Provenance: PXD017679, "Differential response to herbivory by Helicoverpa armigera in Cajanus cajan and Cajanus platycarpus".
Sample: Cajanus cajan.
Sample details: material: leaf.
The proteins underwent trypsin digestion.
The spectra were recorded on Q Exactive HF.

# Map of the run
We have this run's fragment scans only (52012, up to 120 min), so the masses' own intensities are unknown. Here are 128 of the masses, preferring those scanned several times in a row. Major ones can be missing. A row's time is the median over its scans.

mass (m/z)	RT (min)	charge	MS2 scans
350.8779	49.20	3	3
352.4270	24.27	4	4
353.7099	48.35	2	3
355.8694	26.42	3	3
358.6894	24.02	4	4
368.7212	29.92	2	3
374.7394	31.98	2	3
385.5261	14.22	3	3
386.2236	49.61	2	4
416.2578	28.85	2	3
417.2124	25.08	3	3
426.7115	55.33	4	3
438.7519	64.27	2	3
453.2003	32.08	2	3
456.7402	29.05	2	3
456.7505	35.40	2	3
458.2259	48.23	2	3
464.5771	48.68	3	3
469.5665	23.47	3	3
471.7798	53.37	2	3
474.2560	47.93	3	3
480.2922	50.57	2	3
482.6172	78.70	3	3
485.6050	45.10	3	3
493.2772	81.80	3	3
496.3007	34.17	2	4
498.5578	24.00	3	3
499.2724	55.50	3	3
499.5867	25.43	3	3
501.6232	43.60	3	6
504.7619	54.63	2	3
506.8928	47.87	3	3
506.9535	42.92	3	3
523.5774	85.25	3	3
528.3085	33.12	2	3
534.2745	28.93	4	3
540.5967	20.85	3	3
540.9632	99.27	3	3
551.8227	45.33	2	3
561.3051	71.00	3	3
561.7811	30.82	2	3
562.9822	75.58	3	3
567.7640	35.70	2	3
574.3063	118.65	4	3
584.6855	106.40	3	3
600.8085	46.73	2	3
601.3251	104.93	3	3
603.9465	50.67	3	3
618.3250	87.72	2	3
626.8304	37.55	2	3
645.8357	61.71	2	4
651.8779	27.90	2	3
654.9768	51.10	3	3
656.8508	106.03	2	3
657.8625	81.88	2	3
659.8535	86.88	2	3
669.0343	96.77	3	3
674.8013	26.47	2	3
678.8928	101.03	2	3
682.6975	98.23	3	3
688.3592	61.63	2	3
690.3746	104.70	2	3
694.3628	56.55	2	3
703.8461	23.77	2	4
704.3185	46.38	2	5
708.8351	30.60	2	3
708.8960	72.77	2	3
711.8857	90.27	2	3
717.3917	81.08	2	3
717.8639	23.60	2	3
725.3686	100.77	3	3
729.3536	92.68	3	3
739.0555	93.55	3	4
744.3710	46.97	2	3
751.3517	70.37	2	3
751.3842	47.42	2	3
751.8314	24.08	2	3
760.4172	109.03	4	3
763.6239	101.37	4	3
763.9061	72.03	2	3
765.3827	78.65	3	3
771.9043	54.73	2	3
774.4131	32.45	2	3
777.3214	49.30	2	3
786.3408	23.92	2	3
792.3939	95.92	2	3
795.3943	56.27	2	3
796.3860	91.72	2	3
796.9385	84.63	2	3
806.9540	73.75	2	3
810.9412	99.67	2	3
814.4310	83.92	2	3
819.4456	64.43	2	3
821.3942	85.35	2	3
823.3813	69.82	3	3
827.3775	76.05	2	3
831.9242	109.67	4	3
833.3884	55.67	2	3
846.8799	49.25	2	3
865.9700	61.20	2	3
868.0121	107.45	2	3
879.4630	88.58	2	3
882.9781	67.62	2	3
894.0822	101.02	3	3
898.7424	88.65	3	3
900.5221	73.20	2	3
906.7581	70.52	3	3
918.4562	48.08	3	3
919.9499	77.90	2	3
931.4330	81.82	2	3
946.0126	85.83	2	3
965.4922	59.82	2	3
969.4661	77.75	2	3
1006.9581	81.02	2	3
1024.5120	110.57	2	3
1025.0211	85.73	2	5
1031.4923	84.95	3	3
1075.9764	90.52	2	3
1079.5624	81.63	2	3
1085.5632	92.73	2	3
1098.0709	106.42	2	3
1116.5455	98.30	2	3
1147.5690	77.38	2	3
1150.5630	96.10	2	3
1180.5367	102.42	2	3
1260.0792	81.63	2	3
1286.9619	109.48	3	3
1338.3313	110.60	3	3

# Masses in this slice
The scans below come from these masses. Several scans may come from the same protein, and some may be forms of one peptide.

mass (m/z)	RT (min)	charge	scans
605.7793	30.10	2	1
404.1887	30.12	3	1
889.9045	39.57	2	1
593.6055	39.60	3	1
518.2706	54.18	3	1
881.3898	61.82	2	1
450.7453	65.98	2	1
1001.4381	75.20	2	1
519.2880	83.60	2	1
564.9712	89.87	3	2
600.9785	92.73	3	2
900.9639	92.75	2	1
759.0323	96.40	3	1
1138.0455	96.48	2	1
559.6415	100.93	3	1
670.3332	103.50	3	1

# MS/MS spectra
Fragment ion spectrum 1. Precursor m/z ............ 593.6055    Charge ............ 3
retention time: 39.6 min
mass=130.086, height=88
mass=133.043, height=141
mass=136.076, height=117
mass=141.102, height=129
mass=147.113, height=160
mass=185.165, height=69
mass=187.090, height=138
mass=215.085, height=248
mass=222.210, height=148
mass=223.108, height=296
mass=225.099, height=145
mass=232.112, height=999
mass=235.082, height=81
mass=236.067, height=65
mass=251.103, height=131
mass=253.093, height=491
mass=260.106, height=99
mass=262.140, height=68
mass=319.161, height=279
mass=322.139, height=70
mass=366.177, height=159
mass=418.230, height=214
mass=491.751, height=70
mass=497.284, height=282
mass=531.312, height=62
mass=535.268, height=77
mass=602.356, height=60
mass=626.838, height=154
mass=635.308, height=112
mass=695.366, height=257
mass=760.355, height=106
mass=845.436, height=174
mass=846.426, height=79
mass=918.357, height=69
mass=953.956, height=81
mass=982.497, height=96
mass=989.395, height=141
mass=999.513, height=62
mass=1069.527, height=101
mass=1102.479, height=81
Identified fragments:
130.086  y(1)-NH3
133.043  a(1)
136.076  immonium Y
147.113  y(1)
223.108  SY-CO internal
225.099  SH internal
232.112  a(2)
251.103  SY internal
253.093  HD internal
260.106  b(2)
262.140  y(2)
319.161  y(3)
322.139  SYA internal
418.230  y(4)
491.751  y(9)++
531.312  y(5)
535.268  y(10)++
602.356  y(6)
635.308  y(12)++
760.355  y(14)++
845.436  y(8)
982.497  y(9)
1069.527  y(10)
Peptide matches:
  C[Carbamidomethyl]VSYAESHDQAIVGDK, probability 99%
From: 1,4-alpha-glucan-branching enzyme 1, chloroplastic/amyloplastic (KK1_030562, A0A151RZ06)

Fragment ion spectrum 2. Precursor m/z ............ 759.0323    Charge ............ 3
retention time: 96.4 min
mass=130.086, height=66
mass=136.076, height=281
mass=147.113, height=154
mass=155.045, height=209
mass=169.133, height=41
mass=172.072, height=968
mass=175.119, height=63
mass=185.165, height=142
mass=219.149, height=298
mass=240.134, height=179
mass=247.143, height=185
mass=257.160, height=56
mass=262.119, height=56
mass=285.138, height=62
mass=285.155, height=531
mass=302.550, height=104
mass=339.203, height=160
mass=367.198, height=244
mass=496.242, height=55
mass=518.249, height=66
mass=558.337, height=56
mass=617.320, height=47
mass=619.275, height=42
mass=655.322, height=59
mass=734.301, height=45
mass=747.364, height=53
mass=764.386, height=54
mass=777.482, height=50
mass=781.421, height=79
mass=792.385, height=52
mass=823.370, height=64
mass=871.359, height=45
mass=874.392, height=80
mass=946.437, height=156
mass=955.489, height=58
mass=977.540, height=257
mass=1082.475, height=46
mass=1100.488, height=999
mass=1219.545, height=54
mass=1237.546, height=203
Identified fragments:
130.086  y(1)-NH3
136.076  immonium Y
147.113  y(1)
155.045  b(2)-NH3
172.072  b(2)
219.149  VF-CO internal
247.143  VF internal
257.160  a(3)
262.119  FN internal
285.155  b(3)
367.198  y(3)
496.242  y(4)
619.275  y(10)++
734.301  PENTYE internal
823.370  y(13)++
874.392  y(7)
946.437  y(15)++
1082.475  y(9)-H2O
1100.488  y(9)
1219.545  y(10)-H2O
1237.546  y(10)
Peptide matches:
  GNLVFVFNFHPENTYEGYK, probability 99%
From: 1,4-alpha-glucan-branching enzyme 1, chloroplastic/amyloplastic (KK1_030562, A0A151RZ06)

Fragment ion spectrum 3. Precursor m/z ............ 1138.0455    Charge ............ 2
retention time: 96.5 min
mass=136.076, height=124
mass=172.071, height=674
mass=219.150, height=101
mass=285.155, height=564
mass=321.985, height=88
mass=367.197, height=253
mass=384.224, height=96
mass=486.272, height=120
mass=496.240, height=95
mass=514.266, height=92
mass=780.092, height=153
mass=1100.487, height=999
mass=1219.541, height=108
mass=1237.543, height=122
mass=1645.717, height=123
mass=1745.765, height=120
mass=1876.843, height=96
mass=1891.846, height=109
The same neutral mass as scan 2, at another charge and at about the same time. Shared peaks include that scan's b(2), b(3), y(3), y(4), y(9) and y(10).
Identified fragments:
136.076  immonium Y
172.071  b(2)
285.155  b(3)
367.197  y(3)
384.224  b(4)
496.240  y(4)
514.266  b(5)-NH3
1100.487  y(9)
1219.541  y(10)-H2O
1237.543  y(10)
1645.717  y(13)
1891.846  y(15)
Peptide matches:
  GNLVFVFNFHPENTYEGYK, probability 90%
From: 1,4-alpha-glucan-branching enzyme 1, chloroplastic/amyloplastic (KK1_030562, A0A151RZ06)

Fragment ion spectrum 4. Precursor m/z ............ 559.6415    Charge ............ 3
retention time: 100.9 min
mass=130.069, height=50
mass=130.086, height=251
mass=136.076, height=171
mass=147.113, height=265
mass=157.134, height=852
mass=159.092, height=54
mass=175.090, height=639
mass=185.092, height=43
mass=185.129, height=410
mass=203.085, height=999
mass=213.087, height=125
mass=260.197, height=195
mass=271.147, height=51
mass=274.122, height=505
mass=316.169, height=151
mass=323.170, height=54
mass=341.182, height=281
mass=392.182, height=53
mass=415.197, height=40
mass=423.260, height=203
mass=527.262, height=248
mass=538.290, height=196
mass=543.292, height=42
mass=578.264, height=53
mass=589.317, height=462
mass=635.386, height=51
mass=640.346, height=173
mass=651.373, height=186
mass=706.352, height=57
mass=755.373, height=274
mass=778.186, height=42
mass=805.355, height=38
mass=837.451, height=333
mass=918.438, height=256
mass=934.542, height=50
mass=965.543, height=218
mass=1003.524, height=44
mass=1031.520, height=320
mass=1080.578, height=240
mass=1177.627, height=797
Identified fragments:
130.086  y(1)-NH3
136.076  immonium Y
147.113  y(1)
157.134  a(2)
159.092  immonium W
175.090  AM-CO internal
185.092  PD-CO internal
185.129  b(2)
203.085  AM internal
213.087  PD internal
260.197  y(2)
274.122  AMA internal
316.169  b(3)
341.182  PDK internal
392.182  IDY internal
415.197  WID internal
423.260  y(3)
527.262  PDKW internal
538.290  y(4)
543.292  DKWI internal
578.264  WIDY internal
589.317  y(9)++
640.346  PDKWI internal
651.373  y(5)
755.373  PDKWID internal
837.451  y(6)
965.543  y(7)
1080.578  y(8)
1177.627  y(9)
Peptide matches:
  LAMAIPDKWIDYLK, probability 99%
From: 1,4-alpha-glucan-branching enzyme 1, chloroplastic/amyloplastic (KK1_030562, A0A151RZ06)

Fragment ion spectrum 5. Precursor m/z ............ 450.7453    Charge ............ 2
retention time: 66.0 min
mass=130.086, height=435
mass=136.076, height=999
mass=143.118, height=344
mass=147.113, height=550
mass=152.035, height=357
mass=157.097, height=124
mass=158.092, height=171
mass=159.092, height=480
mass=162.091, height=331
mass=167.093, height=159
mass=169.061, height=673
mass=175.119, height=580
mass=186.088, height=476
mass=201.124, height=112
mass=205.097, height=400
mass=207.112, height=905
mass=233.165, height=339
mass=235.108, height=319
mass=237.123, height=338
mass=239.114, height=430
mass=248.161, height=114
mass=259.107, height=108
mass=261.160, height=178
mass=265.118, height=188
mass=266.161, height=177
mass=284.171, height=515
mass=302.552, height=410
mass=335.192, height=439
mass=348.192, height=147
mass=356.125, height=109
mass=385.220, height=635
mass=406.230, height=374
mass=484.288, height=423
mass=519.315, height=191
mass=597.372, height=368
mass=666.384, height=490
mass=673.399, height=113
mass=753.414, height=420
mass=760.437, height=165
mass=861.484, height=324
Identified fragments:
130.086  y(1)-NH3
147.113  y(1)
207.112  a(2)
235.108  b(2)
248.161  y(2)
335.192  y(3)
348.192  SFL internal
406.230  y(4)
519.315  y(5)
666.384  y(6)
753.414  y(7)
Peptide matches:
  FSFLASTK, probability 99%
From: 1,4-alpha-glucan-branching enzyme 1, chloroplastic/amyloplastic (KK1_030562, A0A151RZ06)

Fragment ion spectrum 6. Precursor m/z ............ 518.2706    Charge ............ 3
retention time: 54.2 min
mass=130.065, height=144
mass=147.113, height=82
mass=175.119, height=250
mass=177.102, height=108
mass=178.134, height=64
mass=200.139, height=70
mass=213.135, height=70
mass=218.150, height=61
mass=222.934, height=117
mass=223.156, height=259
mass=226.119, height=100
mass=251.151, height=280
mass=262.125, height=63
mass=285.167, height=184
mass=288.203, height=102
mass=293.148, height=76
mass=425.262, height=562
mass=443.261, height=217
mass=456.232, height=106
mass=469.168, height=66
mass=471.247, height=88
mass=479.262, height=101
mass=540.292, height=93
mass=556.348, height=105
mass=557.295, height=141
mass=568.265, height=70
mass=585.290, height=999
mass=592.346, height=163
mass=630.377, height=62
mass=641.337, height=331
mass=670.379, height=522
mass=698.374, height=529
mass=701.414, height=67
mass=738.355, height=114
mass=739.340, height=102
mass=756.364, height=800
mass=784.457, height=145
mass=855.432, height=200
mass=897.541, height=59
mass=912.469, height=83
Identified fragments:
175.119  y(1)
213.135  y(3)++
223.156  HL-CO internal
251.151  HL internal
285.167  b(2)
288.203  y(2)
293.148  b(4)++
425.262  y(3)
469.168  DTDH internal
471.247  b(3)
540.292  y(4)
557.295  a(4)
568.265  b(4)-NH3
585.290  b(4)
641.337  y(5)
670.379  a(5)
698.374  b(5)
738.355  y(6)-H2O
739.340  y(6)-NH3
756.364  y(6)
855.432  y(7)
912.469  b(7)
Peptide matches:
  RQWNLVDTDHLR, probability 99%
From: 1,4-alpha-glucan-branching enzyme 1, chloroplastic/amyloplastic (KK1_030562, A0A151RZ06)

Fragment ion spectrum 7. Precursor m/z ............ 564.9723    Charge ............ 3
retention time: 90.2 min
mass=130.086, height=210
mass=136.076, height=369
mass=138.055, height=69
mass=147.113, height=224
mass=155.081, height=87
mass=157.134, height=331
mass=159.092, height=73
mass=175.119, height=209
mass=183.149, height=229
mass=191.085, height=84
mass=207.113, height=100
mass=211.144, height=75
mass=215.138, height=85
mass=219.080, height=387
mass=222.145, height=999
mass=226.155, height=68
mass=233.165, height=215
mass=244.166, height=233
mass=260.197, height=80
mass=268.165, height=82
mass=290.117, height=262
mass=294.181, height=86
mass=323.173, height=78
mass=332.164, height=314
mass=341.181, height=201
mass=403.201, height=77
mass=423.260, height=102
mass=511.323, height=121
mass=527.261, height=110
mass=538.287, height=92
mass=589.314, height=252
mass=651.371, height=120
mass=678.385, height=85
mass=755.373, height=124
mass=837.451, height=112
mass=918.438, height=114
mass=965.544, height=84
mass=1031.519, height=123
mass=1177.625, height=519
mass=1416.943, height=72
Against scan 4, this peptide measures about 15.99 Da heavier. Shared peaks include scan 4's y(2), y(3), y(4), y(5), y(6), y(7), y(9) and y(9)++. Shifted by that mass: that scan's b(3) to 332.164.
Identified fragments:
130.086  y(1)-NH3
136.076  immonium Y
147.113  y(1)
157.134  a(2)
159.092  immonium W
183.149  IP-CO internal
191.085  AM[Oxidation]-CO internal
211.144  IP internal
219.080  AM[Oxidation] internal
260.197  y(2)
268.165  b(3)-CH4SO
290.117  AM[Oxidation]A internal
332.164  b(3)
341.181  PDK internal
403.201  b(4)
423.260  y(3)
527.261  PDKW internal
538.287  y(4)
589.314  y(9)++
651.371  y(5)
755.373  PDKWID internal
837.451  y(6)
965.544  y(7)
1177.625  y(9)
Peptide matches:
  LAM[Oxidation]AIPDKWIDYLK, probability 99%
From: 1,4-alpha-glucan-branching enzyme 1, chloroplastic/amyloplastic (KK1_030562, A0A151RZ06)

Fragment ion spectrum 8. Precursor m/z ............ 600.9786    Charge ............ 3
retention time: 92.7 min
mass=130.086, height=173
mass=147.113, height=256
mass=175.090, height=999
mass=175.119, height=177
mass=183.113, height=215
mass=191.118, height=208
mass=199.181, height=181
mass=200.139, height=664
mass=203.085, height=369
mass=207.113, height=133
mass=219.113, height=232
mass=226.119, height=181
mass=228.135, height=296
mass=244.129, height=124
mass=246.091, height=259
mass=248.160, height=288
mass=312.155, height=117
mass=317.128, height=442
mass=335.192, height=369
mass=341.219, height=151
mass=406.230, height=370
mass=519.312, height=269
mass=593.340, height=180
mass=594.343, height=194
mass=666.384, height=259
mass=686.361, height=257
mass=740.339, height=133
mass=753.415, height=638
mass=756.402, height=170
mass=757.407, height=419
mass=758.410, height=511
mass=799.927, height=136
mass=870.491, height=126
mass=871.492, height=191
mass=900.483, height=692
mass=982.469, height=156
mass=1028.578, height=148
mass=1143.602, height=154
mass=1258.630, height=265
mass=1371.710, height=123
Compared with scan 5, this peptide measures about 900.44 Da heavier. Recurring here: scan 5's y(1), y(2), y(3), y(4), y(5), y(6) and y(7).
Identified fragments:
130.086  y(1)-NH3
147.113  y(1)
175.090  a(2)
200.139  NL-CO internal
203.085  b(2)
228.135  NL internal
244.129  DK internal
246.091  MN internal
248.160  y(2)
317.128  b(3)
335.192  y(3)
341.219  NLL internal
406.230  y(4)
519.312  y(5)
666.384  y(6)
686.361  y(12)++
753.415  y(7)
799.927  y(14)++
900.483  y(8)
1028.578  y(9)
1143.602  y(10)
1258.630  y(11)
1371.710  y(12)
Peptide matches:
  AMNLLDDKFSFLASTK, probability 99%
From: 1,4-alpha-glucan-branching enzyme 1, chloroplastic/amyloplastic (KK1_030562, A0A151RZ06)

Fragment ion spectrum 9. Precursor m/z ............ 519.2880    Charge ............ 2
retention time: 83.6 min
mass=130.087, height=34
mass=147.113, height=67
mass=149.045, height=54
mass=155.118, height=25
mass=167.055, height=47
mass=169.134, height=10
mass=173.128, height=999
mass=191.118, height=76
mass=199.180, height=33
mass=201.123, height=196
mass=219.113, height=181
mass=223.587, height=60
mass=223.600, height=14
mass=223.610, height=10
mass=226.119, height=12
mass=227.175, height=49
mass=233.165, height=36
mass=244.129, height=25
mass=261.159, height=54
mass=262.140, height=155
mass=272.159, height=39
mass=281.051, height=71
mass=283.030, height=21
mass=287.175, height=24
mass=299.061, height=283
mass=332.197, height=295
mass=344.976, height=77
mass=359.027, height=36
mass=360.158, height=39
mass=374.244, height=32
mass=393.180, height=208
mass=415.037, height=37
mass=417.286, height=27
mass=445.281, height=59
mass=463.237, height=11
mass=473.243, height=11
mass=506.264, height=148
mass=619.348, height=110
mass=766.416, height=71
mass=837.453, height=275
Identified fragments:
130.087  y(1)-NH3
147.113  y(1)
173.128  a(2)
191.118  AF-CO internal
199.180  LL-CO internal
201.123  b(2)
219.113  AF internal
227.175  LL internal
233.165  FL-CO internal
244.129  y(2)-H2O
261.159  FL internal
262.140  y(2)
272.159  b(3)
332.197  AFL internal
360.158  LMD internal
374.244  FLL internal
393.180  y(3)
445.281  AFLL internal
473.243  LLMD internal
506.264  y(4)
619.348  y(5)
766.416  y(6)
837.453  y(7)
Peptide matches:
  TVAFLLMDK, probability 99%
From: 1,4-alpha-glucan-branching enzyme 1, chloroplastic/amyloplastic (KK1_030562, A0A151RZ06)

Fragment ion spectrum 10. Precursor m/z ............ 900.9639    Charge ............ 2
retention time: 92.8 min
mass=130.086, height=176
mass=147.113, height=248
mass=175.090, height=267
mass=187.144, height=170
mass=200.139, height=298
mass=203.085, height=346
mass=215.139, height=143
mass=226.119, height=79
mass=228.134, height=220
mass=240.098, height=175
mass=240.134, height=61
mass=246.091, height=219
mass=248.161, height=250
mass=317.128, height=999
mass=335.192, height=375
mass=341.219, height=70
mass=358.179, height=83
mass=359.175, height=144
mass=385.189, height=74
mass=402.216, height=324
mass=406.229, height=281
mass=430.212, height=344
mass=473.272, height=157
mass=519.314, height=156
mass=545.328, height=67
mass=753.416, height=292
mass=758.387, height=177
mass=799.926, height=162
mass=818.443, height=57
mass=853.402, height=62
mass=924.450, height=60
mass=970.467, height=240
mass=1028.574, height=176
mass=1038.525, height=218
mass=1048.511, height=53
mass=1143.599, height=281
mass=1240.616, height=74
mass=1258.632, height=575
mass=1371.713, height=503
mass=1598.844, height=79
The same neutral mass as scan 8, in a different charge state and at about the same time. Recurring here: that scan's y(4), y(5), y(7), y(9), y(10), y(11), y(12) and y(14)++.
Identified fragments:
130.086  y(1)-NH3
147.113  y(1)
175.090  a(2)
200.139  NL-CO internal
203.085  b(2)
228.134  NL internal
246.091  MN internal
248.161  y(2)
317.128  b(3)
335.192  y(3)
341.219  NLL internal
359.175  MNL internal
402.216  a(4)
406.229  y(4)
430.212  b(4)
519.314  y(5)
753.416  y(7)
799.926  y(14)++
1028.574  y(9)
1048.511  b(9)
1143.599  y(10)
1240.616  y(11)-H2O
1258.632  y(11)
1371.713  y(12)
1598.844  y(14)
Peptide matches:
  AMNLLDDKFSFLASTK, probability 99%
From: 1,4-alpha-glucan-branching enzyme 1, chloroplastic/amyloplastic (KK1_030562, A0A151RZ06)

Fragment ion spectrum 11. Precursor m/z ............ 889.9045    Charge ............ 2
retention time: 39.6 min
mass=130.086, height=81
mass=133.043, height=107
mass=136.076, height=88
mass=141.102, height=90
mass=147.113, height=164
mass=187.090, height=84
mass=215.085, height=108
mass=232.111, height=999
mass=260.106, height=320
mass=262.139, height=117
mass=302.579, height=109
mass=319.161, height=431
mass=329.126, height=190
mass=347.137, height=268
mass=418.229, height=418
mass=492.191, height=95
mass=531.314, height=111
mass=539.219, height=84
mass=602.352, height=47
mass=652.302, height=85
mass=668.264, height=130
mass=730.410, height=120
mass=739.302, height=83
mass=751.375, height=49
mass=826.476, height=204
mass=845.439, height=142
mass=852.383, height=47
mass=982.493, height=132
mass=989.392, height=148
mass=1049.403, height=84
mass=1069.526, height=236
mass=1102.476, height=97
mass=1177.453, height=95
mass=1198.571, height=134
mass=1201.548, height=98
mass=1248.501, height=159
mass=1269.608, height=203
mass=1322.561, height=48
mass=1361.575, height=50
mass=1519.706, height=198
Same neutral mass as scan 1, at another charge and at about the same time. The peaks in common include scan 1's y(2), y(3), y(4), y(5), y(6), y(8), y(9) and y(10).
Identified fragments:
130.086  y(1)-NH3
133.043  a(1)
136.076  immonium Y
147.113  y(1)
232.111  a(2)
260.106  b(2)
262.139  y(2)
319.161  y(3)
329.126  b(3)-H2O
347.137  b(3)
418.229  y(4)
492.191  b(4)-H2O
531.314  y(5)
602.352  y(6)
730.410  y(7)
845.439  y(8)
982.493  y(9)
1049.403  b(9)
1069.526  y(10)
1177.453  b(10)
1198.571  y(11)
1248.501  b(11)
1269.608  y(12)
1361.575  b(12)
1519.706  y(14)
Peptide matches:
  C[Carbamidomethyl]VSYAESHDQAIVGDK, probability 99%
From: 1,4-alpha-glucan-branching enzyme 1, chloroplastic/amyloplastic (KK1_030562, A0A151RZ06)

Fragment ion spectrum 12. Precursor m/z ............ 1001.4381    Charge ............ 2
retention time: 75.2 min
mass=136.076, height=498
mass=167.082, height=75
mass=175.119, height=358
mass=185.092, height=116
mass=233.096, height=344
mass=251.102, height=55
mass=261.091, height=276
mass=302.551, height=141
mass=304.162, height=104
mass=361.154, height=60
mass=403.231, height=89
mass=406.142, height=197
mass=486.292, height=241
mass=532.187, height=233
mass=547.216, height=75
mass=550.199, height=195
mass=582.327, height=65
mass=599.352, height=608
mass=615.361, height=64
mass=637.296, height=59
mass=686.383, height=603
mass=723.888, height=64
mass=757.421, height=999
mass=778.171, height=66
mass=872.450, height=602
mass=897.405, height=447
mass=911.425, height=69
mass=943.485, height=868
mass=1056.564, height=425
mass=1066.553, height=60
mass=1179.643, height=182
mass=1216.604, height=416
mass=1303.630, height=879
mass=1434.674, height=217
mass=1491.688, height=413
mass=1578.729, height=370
Identified fragments:
136.076  immonium Y
167.082  SP-H2O internal
175.119  y(1)
185.092  SP internal
233.096  a(2)
251.102  YS internal
261.091  b(2)
304.162  y(2)
361.154  SC[Carbamidomethyl]L internal
403.231  y(3)
406.142  b(3)-H2O
550.199  b(5)-H2O
582.327  y(5)-NH3
599.352  y(5)
686.383  y(6)
757.421  y(7)
872.450  y(8)
943.485  y(9)
1056.564  y(10)
1216.604  y(11)
1303.630  y(12)
1434.674  y(13)
1491.688  y(14)
1578.729  y(15)
Peptide matches:
  EMYSGMSC[Carbamidomethyl]LADASPVVER, probability 99%
From: 1,4-alpha-glucan-branching enzyme 1, chloroplastic/amyloplastic (KK1_030562, A0A151RZ06)

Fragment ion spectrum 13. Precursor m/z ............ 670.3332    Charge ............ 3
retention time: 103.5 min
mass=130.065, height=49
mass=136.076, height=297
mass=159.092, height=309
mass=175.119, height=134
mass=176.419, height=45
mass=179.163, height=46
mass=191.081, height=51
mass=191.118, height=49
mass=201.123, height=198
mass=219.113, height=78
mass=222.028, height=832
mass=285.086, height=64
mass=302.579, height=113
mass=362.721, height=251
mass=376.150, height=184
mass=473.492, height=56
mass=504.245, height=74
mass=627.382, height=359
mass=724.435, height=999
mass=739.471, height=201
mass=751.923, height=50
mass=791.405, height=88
Identified fragments:
136.076  immonium Y
159.092  immonium W
175.119  y(1)
191.118  a(2)
219.113  b(2)
362.721  y(6)++
376.150  PYD internal
627.382  y(5)
724.435  y(6)
Peptide matches:
  FAAPYDGVYWDPPLLER, probability 90%
From: 1,4-alpha-glucan-branching enzyme 1, chloroplastic/amyloplastic (KK1_030562, A0A151RZ06)

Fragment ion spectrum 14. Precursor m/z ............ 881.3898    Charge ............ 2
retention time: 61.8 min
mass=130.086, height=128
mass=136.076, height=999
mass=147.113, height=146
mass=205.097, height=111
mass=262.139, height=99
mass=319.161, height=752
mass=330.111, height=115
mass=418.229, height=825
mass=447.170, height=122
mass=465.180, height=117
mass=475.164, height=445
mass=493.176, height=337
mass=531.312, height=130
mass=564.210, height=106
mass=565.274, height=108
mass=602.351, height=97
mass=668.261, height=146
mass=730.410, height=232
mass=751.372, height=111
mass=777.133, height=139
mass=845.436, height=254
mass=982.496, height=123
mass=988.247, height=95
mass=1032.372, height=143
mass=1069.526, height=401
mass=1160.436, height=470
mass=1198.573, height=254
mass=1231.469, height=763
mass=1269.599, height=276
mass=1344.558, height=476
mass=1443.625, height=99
Compared with scan 11, the neutral mass is about 17.03 Da lighter. The peaks in common include that scan's y(5), y(6), y(7), y(8), y(9), y(10), y(11) and y(12). Moved by the same mass: that scan's b(3) to 330.111, b(9) to 1032.372, b(10) to 1160.436, b(11) to 1231.469, b(12) to 1344.558.
Identified fragments:
130.086  y(1)-NH3
136.076  immonium Y
147.113  y(1)
262.139  y(2)
319.161  y(3)
330.111  b(3)
418.229  y(4)
465.180  a(4)
475.164  b(4)-H2O
493.176  b(4)
531.312  y(5)
564.210  b(5)
602.351  y(6)
730.410  y(7)
845.436  y(8)
982.496  y(9)
1032.372  b(9)
1069.526  y(10)
1160.436  b(10)
1198.573  y(11)
1231.469  b(11)
1269.599  y(12)
1344.558  b(12)
1443.625  b(13)
Peptide matches:
  C[Pyro-carbamidomethyl]VSYAESHDQAIVGDK, probability 70%
From: 1,4-alpha-glucan-branching enzyme 1, chloroplastic/amyloplastic (KK1_030562, A0A151RZ06), if the peptide is right

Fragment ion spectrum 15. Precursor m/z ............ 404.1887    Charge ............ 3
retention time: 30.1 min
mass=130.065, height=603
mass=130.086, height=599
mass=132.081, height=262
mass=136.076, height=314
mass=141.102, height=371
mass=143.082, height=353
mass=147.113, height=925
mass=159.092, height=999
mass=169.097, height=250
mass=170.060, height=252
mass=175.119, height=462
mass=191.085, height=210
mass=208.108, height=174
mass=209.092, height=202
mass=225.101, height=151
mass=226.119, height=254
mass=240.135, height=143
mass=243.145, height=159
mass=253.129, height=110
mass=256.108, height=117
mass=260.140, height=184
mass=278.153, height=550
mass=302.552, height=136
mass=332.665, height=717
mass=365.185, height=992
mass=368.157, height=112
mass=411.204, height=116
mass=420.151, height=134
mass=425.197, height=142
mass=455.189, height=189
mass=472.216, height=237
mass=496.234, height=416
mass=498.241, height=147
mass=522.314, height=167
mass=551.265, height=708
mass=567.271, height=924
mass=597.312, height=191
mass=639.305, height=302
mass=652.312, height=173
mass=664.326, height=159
Identified fragments:
130.086  y(1)-NH3
147.113  y(1)
159.092  immonium W
226.119  b(2)-NH3
243.145  b(2)
278.153  y(2)
365.185  y(3)
455.189  b(4)-NH3
472.216  b(4)
551.265  y(4)
652.312  y(5)
Peptide matches:
  NKNDSTWSMK, probability 99%
From: 1,4-alpha-glucan-branching enzyme 1, chloroplastic/amyloplastic (KK1_030562, A0A151RZ06)

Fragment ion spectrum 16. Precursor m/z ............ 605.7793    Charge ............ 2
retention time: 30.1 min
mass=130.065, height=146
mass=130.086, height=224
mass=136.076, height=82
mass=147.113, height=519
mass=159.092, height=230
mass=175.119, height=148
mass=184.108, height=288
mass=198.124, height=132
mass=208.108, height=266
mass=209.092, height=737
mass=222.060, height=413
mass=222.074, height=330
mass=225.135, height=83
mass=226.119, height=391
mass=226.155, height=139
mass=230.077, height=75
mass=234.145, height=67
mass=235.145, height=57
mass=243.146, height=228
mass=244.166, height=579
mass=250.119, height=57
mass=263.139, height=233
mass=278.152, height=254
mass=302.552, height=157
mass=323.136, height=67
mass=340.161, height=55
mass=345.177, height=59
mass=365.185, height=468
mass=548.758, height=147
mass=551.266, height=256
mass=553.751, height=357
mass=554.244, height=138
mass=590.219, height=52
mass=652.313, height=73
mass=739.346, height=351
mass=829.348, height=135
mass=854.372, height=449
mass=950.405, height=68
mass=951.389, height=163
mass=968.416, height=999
The same neutral mass as scan 15, in a different charge state and at about the same time. Shared peaks include scan 15's b(2), y(1), y(2), y(3), y(4) and y(5).
Identified fragments:
130.086  y(1)-NH3
147.113  y(1)
159.092  immonium W
225.135  b(2)-H2O
226.119  b(2)-NH3
230.077  ND internal
243.146  b(2)
278.152  y(2)
340.161  b(3)-NH3
365.185  y(3)
548.758  y(9)++
551.266  y(4)
652.313  y(5)
739.346  y(6)
829.348  b(7)-NH3
854.372  y(7)
950.405  y(8)-H2O
951.389  y(8)-NH3
968.416  y(8)
Peptide matches:
  NKNDSTWSMK, probability 99%
From: 1,4-alpha-glucan-branching enzyme 1, chloroplastic/amyloplastic (KK1_030562, A0A151RZ06)

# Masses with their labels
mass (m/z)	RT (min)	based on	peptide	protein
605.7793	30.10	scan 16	NKNDSTWSMK	1,4-alpha-glucan-branching enzyme 1, chloroplastic/amyloplastic (A0A151RZ06)
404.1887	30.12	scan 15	NKNDSTWSMK	1,4-alpha-glucan-branching enzyme 1, chloroplastic/amyloplastic (A0A151RZ06)
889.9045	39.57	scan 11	C[Carbamidomethyl]VSYAESHDQAIVGDK	1,4-alpha-glucan-branching enzyme 1, chloroplastic/amyloplastic (A0A151RZ06)
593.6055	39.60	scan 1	C[Carbamidomethyl]VSYAESHDQAIVGDK	1,4-alpha-glucan-branching enzyme 1, chloroplastic/amyloplastic (A0A151RZ06)
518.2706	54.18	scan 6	RQWNLVDTDHLR	1,4-alpha-glucan-branching enzyme 1, chloroplastic/amyloplastic (A0A151RZ06)
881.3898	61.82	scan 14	C[Pyro-carbamidomethyl]VSYAESHDQAIVGDK (uncertain)	1,4-alpha-glucan-branching enzyme 1, chloroplastic/amyloplastic (A0A151RZ06), if the peptide is right
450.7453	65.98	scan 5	FSFLASTK	1,4-alpha-glucan-branching enzyme 1, chloroplastic/amyloplastic (A0A151RZ06)
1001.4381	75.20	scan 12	EMYSGMSC[Carbamidomethyl]LADASPVVER	1,4-alpha-glucan-branching enzyme 1, chloroplastic/amyloplastic (A0A151RZ06)
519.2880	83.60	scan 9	TVAFLLMDK	1,4-alpha-glucan-branching enzyme 1, chloroplastic/amyloplastic (A0A151RZ06)
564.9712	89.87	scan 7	LAM[Oxidation]AIPDKWIDYLK	1,4-alpha-glucan-branching enzyme 1, chloroplastic/amyloplastic (A0A151RZ06)
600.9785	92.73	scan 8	AMNLLDDKFSFLASTK	1,4-alpha-glucan-branching enzyme 1, chloroplastic/amyloplastic (A0A151RZ06)
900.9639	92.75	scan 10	AMNLLDDKFSFLASTK	1,4-alpha-glucan-branching enzyme 1, chloroplastic/amyloplastic (A0A151RZ06)
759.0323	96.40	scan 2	GNLVFVFNFHPENTYEGYK	1,4-alpha-glucan-branching enzyme 1, chloroplastic/amyloplastic (A0A151RZ06)
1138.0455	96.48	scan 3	GNLVFVFNFHPENTYEGYK	1,4-alpha-glucan-branching enzyme 1, chloroplastic/amyloplastic (A0A151RZ06)
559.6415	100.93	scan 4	LAMAIPDKWIDYLK	1,4-alpha-glucan-branching enzyme 1, chloroplastic/amyloplastic (A0A151RZ06)
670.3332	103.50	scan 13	FAAPYDGVYWDPPLLER	1,4-alpha-glucan-branching enzyme 1, chloroplastic/amyloplastic (A0A151RZ06)

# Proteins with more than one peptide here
- Scans 1, 2, 3, 4, 5, 6, 7, 8, 9, 10, 11, 12, 13, 15 and 16: 10 peptides of 1,4-alpha-glucan-branching enzyme 1, chloroplastic/amyloplastic (KK1_030562, A0A151RZ06). These scans cover residues 164-180, 435-458, 473-515, 565-576, 586-601 and 619-637 of its 801 residues. Scan 14 may belong here too.